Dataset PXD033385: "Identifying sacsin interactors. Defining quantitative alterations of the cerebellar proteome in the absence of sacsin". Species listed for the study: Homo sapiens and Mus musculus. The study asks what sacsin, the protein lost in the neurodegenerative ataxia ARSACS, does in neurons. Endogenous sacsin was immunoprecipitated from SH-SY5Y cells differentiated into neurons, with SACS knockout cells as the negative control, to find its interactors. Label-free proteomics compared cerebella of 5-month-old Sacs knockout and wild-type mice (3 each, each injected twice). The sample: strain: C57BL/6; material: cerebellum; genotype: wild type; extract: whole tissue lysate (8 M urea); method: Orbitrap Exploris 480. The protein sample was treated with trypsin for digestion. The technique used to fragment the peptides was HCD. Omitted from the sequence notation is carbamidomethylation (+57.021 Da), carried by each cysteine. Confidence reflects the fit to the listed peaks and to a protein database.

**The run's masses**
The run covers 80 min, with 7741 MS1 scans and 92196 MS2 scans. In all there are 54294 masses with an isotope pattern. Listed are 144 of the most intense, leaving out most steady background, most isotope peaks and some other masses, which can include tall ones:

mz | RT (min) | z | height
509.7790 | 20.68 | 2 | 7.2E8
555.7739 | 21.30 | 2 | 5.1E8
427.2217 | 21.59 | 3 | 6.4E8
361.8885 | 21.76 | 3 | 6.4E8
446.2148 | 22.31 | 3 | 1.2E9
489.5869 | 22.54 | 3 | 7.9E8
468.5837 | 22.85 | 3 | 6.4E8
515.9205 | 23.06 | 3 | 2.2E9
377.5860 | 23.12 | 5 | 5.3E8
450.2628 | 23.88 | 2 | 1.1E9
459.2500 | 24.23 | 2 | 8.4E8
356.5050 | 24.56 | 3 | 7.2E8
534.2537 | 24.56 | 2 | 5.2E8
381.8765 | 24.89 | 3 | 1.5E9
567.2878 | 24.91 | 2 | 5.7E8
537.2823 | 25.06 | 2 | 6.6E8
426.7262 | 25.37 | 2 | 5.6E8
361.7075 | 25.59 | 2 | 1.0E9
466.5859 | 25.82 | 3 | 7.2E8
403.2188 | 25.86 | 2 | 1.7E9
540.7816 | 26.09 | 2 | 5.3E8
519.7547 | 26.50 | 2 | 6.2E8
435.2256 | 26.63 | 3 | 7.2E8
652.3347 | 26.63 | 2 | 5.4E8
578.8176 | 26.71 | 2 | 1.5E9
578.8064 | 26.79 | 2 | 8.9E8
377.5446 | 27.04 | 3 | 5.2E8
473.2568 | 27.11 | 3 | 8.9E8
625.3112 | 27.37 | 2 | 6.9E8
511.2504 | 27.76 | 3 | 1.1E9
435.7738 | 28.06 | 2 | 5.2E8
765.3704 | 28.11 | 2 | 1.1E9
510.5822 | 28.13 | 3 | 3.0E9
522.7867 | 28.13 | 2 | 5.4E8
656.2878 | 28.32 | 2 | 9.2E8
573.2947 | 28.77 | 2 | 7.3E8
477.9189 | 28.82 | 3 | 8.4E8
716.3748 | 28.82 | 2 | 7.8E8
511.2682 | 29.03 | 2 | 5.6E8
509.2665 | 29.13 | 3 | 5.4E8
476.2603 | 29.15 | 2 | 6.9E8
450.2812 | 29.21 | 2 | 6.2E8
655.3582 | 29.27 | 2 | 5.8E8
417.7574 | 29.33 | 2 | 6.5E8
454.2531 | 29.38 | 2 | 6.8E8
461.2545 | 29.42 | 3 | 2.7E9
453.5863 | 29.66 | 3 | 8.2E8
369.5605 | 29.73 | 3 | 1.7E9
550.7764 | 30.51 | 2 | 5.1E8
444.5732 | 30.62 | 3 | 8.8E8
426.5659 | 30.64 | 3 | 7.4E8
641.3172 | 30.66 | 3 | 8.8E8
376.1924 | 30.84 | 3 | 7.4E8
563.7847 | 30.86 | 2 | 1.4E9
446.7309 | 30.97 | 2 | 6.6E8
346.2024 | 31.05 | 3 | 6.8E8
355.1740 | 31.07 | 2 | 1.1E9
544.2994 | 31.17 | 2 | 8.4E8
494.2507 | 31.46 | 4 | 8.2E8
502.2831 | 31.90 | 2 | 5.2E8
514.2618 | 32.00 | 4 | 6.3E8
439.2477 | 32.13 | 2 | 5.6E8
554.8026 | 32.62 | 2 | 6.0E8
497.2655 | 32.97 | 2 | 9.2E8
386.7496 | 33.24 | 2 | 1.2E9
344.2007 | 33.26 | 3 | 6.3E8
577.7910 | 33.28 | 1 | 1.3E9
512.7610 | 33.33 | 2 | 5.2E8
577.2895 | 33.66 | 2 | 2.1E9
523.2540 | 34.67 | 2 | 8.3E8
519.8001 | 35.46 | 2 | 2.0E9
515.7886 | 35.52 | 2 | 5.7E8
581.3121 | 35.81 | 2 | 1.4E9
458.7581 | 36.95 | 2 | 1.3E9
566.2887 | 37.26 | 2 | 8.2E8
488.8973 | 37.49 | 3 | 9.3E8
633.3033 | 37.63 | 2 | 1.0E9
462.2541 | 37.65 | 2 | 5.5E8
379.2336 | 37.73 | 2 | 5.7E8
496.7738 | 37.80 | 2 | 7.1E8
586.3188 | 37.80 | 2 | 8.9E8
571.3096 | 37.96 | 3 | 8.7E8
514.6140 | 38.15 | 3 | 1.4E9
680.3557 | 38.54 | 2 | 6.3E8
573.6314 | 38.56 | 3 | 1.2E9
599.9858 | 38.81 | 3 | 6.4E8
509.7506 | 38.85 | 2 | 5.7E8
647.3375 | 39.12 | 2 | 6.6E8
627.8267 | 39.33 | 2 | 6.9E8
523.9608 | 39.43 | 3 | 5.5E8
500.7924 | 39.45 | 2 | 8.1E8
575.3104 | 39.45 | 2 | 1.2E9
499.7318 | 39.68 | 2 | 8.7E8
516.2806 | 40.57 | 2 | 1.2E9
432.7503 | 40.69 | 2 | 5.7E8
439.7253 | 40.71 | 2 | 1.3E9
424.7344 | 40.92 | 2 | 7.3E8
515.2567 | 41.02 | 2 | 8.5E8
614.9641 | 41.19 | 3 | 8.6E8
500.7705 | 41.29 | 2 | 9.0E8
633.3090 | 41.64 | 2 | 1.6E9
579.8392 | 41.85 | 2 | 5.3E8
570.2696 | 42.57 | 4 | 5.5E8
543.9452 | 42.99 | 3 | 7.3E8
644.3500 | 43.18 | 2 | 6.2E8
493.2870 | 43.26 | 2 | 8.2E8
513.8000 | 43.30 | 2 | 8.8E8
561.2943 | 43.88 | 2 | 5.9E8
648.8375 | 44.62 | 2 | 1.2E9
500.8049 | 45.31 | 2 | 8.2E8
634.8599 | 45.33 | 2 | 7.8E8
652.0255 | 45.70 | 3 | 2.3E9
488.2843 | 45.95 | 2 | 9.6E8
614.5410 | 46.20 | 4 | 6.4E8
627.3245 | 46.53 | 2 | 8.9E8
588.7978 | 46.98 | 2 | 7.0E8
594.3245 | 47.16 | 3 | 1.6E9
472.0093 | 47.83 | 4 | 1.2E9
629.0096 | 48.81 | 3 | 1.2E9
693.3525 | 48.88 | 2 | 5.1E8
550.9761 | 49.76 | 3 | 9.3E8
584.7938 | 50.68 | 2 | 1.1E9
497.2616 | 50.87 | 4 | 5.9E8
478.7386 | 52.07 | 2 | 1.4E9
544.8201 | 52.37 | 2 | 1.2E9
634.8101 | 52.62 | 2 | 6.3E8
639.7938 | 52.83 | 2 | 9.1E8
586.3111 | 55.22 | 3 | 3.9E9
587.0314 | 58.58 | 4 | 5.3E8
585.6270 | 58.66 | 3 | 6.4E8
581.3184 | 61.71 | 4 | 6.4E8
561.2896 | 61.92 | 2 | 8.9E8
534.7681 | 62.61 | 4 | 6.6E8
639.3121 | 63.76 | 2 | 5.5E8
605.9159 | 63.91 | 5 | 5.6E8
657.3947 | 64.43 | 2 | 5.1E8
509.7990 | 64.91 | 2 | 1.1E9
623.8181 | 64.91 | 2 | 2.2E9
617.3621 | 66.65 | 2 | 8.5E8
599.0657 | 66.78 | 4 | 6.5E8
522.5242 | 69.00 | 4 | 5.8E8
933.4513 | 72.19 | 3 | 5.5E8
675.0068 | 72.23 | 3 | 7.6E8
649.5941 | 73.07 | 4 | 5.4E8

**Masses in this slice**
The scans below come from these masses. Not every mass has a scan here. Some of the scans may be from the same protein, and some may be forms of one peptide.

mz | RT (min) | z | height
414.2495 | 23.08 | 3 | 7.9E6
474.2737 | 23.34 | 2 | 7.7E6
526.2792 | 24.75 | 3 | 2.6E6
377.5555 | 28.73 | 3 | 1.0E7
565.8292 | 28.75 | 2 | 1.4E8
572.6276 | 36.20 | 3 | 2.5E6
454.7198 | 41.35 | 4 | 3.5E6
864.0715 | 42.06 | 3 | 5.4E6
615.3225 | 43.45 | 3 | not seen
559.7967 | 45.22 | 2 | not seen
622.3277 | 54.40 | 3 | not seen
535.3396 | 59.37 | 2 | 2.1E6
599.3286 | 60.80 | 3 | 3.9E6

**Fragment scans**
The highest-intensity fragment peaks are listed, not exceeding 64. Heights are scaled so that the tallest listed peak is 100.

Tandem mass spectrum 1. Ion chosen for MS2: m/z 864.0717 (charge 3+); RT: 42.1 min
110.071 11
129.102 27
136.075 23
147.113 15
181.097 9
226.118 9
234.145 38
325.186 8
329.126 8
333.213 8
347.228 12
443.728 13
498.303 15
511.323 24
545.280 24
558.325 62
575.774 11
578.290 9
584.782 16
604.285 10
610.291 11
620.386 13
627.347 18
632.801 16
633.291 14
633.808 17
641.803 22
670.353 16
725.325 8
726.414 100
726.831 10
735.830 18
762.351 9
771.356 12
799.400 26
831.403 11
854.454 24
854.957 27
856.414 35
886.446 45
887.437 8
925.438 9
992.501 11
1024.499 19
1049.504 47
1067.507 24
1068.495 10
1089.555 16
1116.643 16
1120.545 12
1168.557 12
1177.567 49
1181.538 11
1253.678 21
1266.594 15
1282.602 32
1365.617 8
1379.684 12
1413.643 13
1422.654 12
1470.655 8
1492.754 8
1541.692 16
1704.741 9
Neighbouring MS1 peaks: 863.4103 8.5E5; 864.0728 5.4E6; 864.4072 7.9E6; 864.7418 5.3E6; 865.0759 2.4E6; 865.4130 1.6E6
Top candidate: RLLDGDEGPNTGGMGAYCPAPQVSK (99%)
Source protein: Trifunctional purine biosynthetic protein adenosine-3 (Gart, Q64737)
What each peak is: 147.113 y1, 234.145 y2, 333.213 y3, 558.325 y5, 726.414 y7, 886.446 y8, 443.728 y8++, 1049.504 y9, 1120.545 y10, 1177.567 y11, 1365.617 y13, 1422.654 y14, 762.351 y15++, 498.303 b4, 670.353 b6, 799.400 b7, 856.414 b8, 1067.507 b10, 1168.557 b11, 584.782 b11++, 1282.602 b13, 641.803 b13++, 1413.643 b14, 1470.655 b15, 735.830 b15++, 1541.692 b16, 771.356 b16++, 129.102 y1-H2O, 575.774 b11-H2O++, 604.285 b12-H2O++, 632.801 b13-H2O++, 633.291 b13-NH3++, 726.831 b15-H2O++, 226.118 internal PQ, 325.186 internal PQV, 329.126 internal CPA, 136.075 Imm-Y

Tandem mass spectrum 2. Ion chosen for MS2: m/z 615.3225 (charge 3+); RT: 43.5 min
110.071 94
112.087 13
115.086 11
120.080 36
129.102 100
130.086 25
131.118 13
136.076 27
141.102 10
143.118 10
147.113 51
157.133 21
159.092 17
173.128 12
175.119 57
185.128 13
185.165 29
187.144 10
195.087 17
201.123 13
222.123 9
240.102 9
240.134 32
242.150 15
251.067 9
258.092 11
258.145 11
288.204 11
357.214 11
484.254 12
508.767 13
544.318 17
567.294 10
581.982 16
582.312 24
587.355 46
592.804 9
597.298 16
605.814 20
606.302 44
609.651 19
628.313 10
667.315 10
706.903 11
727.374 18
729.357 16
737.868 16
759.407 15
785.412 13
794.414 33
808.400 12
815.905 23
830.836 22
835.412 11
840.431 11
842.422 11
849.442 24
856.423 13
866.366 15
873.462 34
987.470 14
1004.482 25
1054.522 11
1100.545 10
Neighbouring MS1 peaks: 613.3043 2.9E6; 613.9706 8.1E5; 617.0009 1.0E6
Top candidate: EKVPCILMNNTQQLR (98%)
Source protein: Protein unc-13 homolog A (Unc13a, Q4KUS2)
What each peak is: 175.119 y1, 288.204 y2, 544.318 y4, 759.407 y6, 873.462 y7, 1004.482 y8, 258.145 b2, 357.214 b3, 727.374 b6, 835.412 b14++, 856.423 y7-NH3, 987.470 y8-NH3, 1100.545 y9-NH3, 785.412 y13-NH3++, 849.442 y14-NH3++, 240.134 b2-H2O, 609.651 precursor-NH3+++, 484.254 internal PCIL, 112.087 Imm-R-NH3

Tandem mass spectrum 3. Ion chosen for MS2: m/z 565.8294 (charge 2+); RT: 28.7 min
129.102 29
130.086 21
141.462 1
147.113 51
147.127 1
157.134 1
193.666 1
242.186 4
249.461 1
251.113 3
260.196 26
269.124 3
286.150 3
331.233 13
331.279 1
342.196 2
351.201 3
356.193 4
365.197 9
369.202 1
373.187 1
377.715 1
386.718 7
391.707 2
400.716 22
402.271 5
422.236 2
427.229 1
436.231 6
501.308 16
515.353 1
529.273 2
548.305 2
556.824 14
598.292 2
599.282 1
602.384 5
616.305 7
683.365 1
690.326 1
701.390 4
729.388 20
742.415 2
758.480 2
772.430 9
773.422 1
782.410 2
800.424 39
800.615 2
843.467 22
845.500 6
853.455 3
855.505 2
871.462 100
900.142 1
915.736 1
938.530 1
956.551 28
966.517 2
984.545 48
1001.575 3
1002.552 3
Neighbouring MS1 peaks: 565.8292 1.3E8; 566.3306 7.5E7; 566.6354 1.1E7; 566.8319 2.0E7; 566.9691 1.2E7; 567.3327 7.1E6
Top candidate: ERSGVSLAALK (99%)
Source protein: Histone H1.3 (H1-3, P43277) (or a close relative)
What each peak is: 147.113 y1, 260.196 y2, 331.233 y3, 402.271 y4, 515.353 y5, 602.384 y6, 758.480 y8, 845.500 y9, 501.308 y10++, 286.150 b2, 529.273 b5, 616.305 b6, 729.388 b7, 365.197 b7++, 800.424 b8, 400.716 b8++, 871.462 b9, 436.231 b9++, 984.545 b10, 129.102 y1-H2O, 130.086 y1-NH3, 242.186 y2-H2O, 269.124 b2-NH3, 598.292 b6-H2O, 599.282 b6-NH3, 356.193 b7-H2O++, 782.410 b8-H2O, 391.707 b8-H2O++, 853.455 b9-H2O, 427.229 b9-H2O++, 701.390 a7, 772.430 a8, 843.467 a9, 956.551 a10, 556.824 precursor-H2O++

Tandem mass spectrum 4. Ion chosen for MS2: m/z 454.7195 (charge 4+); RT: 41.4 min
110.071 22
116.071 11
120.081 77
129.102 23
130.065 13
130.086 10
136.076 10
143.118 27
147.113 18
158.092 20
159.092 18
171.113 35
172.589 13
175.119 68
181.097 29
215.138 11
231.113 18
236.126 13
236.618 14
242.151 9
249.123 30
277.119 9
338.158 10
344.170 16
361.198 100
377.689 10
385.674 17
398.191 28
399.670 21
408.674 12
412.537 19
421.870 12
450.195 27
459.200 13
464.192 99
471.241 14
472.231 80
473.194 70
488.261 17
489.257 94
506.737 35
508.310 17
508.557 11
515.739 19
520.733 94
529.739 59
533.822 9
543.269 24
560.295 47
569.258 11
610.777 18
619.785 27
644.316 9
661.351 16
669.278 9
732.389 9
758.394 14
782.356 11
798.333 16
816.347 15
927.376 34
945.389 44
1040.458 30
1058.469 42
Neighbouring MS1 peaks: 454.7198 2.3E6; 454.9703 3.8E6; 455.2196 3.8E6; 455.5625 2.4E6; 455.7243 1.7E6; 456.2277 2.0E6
Top candidate: EFMDRHEIPTAQWR (99%)
Source protein: Trifunctional purine biosynthetic protein adenosine-3 (Gart, Q64737)
What each peak is: 175.119 y1, 361.198 y2, 489.257 y3, 560.295 y4, 758.394 y6, 277.119 b2, 816.347 b6, 408.674 b6++, 945.389 b7, 473.194 b7++, 1058.469 b8, 529.739 b8++, 158.092 y1-NH3, 344.170 y2-NH3, 172.589 y2-NH3++, 472.231 y3-NH3, 236.618 y3-NH3++, 543.269 y4-NH3, 644.316 y5-NH3, 798.333 b6-H2O, 399.670 b6-H2O++, 927.376 b7-H2O, 464.192 b7-H2O++, 1040.458 b8-H2O, 520.733 b8-H2O++, 569.258 b9-H2O++, 619.785 b10-H2O++, 249.123 a2, 110.071 Imm-H, 120.081 Imm-F, 159.092 Imm-W

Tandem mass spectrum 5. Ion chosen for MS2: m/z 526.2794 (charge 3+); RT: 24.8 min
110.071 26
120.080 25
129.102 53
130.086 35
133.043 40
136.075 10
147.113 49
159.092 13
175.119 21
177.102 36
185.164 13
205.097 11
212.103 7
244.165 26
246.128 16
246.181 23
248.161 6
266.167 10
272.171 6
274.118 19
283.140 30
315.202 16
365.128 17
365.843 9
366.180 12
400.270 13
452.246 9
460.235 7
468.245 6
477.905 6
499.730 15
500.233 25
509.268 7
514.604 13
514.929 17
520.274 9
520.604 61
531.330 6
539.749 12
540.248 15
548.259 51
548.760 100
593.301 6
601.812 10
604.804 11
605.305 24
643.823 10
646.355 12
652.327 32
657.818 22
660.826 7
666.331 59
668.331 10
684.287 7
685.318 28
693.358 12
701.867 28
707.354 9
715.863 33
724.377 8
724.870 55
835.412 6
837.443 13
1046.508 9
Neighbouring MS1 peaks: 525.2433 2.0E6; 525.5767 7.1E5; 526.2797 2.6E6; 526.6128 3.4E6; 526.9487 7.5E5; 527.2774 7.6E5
Top candidate: unidentified

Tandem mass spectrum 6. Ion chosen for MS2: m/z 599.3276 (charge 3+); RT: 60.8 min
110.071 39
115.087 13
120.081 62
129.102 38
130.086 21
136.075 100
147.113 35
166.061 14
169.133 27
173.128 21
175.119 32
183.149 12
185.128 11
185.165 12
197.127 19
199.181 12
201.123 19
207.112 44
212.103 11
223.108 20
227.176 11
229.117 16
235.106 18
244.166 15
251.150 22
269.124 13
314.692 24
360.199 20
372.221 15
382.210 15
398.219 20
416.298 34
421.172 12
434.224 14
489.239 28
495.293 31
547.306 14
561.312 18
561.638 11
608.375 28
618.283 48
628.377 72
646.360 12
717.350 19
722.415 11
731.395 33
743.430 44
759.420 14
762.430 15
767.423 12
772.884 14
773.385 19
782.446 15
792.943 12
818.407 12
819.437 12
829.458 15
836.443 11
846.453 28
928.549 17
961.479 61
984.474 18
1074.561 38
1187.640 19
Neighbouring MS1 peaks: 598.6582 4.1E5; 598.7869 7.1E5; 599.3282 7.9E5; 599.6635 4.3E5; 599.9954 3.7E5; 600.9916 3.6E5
Top candidate: GGPGGGLIIIDSMPDIRK (99%)
Source protein: Protein unc-13 homolog A (Unc13a, Q4KUS2)
What each peak is: 147.113 y1, 416.298 y3, 628.377 y5, 314.692 y5++, 759.420 y6, 846.453 y7, 961.479 y8, 1074.561 y9, 1187.640 y10, 792.943 y15++, 561.312 y16+++, 212.103 b3, 269.124 b4, 722.415 b9, 129.102 y1-H2O, 130.086 y1-NH3, 382.210 internal PGGGL, 495.293 internal PGGGLI

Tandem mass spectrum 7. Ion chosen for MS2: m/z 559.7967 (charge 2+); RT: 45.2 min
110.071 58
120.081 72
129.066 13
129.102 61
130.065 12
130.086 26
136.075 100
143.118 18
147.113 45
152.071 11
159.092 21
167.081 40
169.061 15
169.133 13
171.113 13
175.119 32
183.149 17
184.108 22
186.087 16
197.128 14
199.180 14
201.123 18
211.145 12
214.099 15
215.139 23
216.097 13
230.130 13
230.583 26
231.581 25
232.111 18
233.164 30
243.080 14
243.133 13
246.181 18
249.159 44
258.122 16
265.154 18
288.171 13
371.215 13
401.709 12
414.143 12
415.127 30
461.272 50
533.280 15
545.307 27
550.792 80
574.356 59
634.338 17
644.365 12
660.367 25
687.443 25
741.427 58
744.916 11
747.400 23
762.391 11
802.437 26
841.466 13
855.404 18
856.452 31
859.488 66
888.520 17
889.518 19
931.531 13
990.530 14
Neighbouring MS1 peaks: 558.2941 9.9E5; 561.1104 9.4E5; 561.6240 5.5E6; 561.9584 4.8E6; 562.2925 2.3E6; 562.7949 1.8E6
Top candidate: QMGDILSQVK (99%)
Source protein: Protein unc-13 homolog A (Unc13a, Q4KUS2)
What each peak is: 147.113 y1, 246.181 y2, 461.272 y4, 574.356 y5, 687.443 y6, 859.488 y8, 990.530 y9, 129.102 y1-H2O, 130.086 y1-NH3, 243.080 b2-NH3, 414.143 b4-H2O, 415.127 b4-NH3, 855.404 b8-H2O, 232.111 a2, 550.792 precursor-H2O++

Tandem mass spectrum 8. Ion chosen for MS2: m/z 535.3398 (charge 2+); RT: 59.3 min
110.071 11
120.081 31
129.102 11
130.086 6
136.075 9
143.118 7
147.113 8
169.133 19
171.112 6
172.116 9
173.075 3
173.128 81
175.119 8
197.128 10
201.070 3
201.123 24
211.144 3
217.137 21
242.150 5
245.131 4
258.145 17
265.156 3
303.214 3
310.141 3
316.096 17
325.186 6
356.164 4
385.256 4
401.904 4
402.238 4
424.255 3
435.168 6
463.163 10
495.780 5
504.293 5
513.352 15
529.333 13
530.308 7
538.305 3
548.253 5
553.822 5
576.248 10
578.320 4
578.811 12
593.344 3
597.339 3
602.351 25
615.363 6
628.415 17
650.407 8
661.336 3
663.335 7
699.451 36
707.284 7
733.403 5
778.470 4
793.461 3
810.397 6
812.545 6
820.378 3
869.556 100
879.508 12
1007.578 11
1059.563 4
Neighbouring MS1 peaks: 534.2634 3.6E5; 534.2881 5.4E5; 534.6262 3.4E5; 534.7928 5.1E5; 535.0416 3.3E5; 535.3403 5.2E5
Top candidate: TVGLAVLQLR (99%)
Source protein: Protein unc-13 homolog A (Unc13a, Q4KUS2)
What each peak is: 175.119 y1, 628.415 y5, 699.451 y6, 869.556 y8, 201.123 b2, 258.145 b3, 424.255 b5-H2O, 173.128 a2, 143.118 internal GL-CO, 171.112 internal GL, 242.150 internal LQ

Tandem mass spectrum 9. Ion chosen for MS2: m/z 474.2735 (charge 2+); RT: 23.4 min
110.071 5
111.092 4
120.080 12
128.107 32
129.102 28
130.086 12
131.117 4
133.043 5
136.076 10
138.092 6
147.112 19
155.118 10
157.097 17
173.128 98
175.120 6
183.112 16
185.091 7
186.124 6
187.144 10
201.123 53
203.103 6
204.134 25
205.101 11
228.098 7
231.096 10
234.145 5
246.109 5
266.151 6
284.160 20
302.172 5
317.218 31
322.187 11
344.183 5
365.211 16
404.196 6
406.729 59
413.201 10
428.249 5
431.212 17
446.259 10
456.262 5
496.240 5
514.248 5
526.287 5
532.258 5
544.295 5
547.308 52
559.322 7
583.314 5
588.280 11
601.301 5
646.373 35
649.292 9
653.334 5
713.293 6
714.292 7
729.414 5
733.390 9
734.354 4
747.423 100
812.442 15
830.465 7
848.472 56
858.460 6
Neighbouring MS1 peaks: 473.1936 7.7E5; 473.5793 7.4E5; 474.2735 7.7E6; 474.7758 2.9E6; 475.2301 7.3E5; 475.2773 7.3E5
Top candidate: VTTVTEIGK (99%)
Source protein: Coatomer subunit alpha (Copa, Q8CIE6)
What each peak is: 147.112 y1, 204.134 y2, 317.218 y3, 446.259 y4, 547.308 y5, 646.373 y6, 747.423 y7, 848.472 y8, 201.123 b2, 302.172 b3, 129.102 y1-H2O, 130.086 y1-NH3, 186.124 y2-H2O, 428.249 y4-H2O, 729.414 y7-H2O, 365.211 y7-H2O++, 830.465 y8-H2O, 183.112 b2-H2O, 284.160 b3-H2O, 173.128 a2, 185.091 internal TT-H2O, 203.103 internal TT, 231.096 internal TE, 344.183 internal TEI, 431.212 internal TVTE

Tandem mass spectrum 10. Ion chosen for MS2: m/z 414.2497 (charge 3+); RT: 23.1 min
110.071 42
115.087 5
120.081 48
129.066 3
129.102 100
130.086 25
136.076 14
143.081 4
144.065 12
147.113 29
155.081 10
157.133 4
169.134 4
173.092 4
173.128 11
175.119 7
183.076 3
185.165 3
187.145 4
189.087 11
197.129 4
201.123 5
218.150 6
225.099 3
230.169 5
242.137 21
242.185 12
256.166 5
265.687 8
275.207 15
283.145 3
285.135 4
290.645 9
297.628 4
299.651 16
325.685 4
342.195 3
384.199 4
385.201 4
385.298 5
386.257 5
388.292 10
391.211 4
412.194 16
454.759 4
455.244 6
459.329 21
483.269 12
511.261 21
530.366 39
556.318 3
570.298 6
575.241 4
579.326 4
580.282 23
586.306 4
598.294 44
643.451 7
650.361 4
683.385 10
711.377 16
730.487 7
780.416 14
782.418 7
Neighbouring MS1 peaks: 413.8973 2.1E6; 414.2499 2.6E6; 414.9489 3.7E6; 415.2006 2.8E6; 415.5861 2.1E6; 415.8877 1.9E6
Top candidate: [-18.0106]-ERSGVSLAALKK (50%)
Source protein: Histone H1.3 (H1-3, P43277) (or a close relative), if the peptide is right
What each peak is: 147.113 y1, 275.207 y2, 388.292 y3, 459.329 y4, 230.169 y4++, 530.366 y5, 265.687 y5++, 643.451 y6, 730.487 y7, 412.194 b4, 511.261 b5, 598.294 b6, 299.651 b6++, 711.377 b7, 782.418 b8, 129.102 y1-H2O, 130.086 y1-NH3, 580.282 b6-H2O, 290.645 b6-H2O++, 384.199 a4, 483.269 a5, 570.298 a6, 683.385 a7, 115.087 internal AA-CO, 143.081 internal AA, 173.128 internal SL-CO, 201.123 internal SL, 242.185 internal LK, 256.166 internal LAA

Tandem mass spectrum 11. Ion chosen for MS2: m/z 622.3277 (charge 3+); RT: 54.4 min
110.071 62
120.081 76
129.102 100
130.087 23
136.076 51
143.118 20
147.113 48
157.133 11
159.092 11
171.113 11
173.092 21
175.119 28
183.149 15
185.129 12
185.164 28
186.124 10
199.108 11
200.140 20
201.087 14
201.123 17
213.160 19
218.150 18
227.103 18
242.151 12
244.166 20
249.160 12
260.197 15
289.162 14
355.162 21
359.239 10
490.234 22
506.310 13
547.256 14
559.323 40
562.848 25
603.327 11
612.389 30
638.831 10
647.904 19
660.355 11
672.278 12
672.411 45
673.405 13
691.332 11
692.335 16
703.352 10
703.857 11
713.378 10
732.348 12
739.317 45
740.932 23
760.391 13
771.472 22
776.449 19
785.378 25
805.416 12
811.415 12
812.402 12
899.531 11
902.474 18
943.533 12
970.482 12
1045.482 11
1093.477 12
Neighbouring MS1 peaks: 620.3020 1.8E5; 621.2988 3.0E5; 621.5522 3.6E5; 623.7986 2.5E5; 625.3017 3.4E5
Top candidate: QREEELHGILAELEAK (99%)
Source protein: E3 ubiquitin-protein ligase LRSAM1 (Lrsam1, Q80ZI6)
What each peak is: 147.113 y1, 218.150 y2, 660.355 y6, 943.533 y9, 785.378 b6, 490.234 b8++, 603.327 b10++, 638.831 b11++, 703.352 b12++, 129.102 y1-H2O, 130.087 y1-NH3, 200.140 y2-H2O, 201.123 y2-NH3, 110.071 Imm-H, 703.857 b12++ iso1

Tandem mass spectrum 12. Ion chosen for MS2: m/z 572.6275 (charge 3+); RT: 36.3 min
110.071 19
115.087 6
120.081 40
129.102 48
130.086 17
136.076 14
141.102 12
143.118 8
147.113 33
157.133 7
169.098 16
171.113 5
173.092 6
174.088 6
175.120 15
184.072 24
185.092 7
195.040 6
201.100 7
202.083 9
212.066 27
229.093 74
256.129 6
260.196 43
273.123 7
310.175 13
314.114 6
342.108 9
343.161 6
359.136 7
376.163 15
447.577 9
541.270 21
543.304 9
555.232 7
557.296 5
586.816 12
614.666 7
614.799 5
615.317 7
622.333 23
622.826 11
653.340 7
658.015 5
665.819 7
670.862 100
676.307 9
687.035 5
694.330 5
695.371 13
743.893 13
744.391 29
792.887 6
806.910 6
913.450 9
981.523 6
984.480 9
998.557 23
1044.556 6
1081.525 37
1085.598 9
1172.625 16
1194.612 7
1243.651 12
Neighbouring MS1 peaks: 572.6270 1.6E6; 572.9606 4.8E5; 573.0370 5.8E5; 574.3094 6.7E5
Top candidate: NNFPASSPERLQDLK (99%)
Source protein: Protein unc-13 homolog A (Unc13a, Q4KUS2)
What each peak is: 147.113 y1, 260.196 y2, 998.557 y8, 1085.598 y9, 543.304 y9++, 1172.625 y10, 586.816 y10++, 1243.651 y11, 622.333 y11++, 670.862 y12++, 447.577 y12+++, 744.391 y13++, 229.093 b2, 376.163 b3, 129.102 y1-H2O, 130.086 y1-NH3, 981.523 y8-NH3, 212.066 b2-NH3, 359.136 b3-NH3, 201.100 a2, 141.102 internal PA-CO, 169.098 internal PA, 185.092 internal SP, 256.129 internal PAS, 343.161 internal PASS, 120.081 Imm-F

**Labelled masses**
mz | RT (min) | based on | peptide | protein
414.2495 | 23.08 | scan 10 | [-18.0106]-ERSGVSLAALKK (uncertain) | H1-3 (or a close relative), if the peptide is right
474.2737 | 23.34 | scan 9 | VTTVTEIGK | Copa
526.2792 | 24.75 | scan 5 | unassigned | -
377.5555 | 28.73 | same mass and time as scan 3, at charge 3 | ERSGVSLAALK | H1-3 (or a close relative)
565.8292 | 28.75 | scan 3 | ERSGVSLAALK | H1-3 (or a close relative)
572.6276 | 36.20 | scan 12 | NNFPASSPERLQDLK | Unc13a
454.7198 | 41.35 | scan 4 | EFMDRHEIPTAQWR | Gart
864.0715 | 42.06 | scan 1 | RLLDGDEGPNTGGMGAYCPAPQVSK | Gart
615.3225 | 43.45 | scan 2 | EKVPCILMNNTQQLR | Unc13a
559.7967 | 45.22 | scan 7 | QMGDILSQVK | Unc13a
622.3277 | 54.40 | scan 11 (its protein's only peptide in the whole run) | QREEELHGILAELEAK | Lrsam1 (rests on one peptide)
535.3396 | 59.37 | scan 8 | TVGLAVLQLR | Unc13a
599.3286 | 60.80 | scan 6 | GGPGGGLIIIDSMPDIRK | Unc13a

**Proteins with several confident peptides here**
- Scans 1 and 4: 2 peptides of Trifunctional purine biosynthetic protein adenosine-3 (Gart, Q64737). These scans cover residues 112-125 and 220-244 of its 1010 residues.
- Scans 2, 6, 7, 8 and 12: 5 peptides of Protein unc-13 homolog A (Unc13a, Q4KUS2). These scans cover residues 488-505, 962-976, 1258-1272, 1327-1336 and 1641-1650 of its 1712 residues.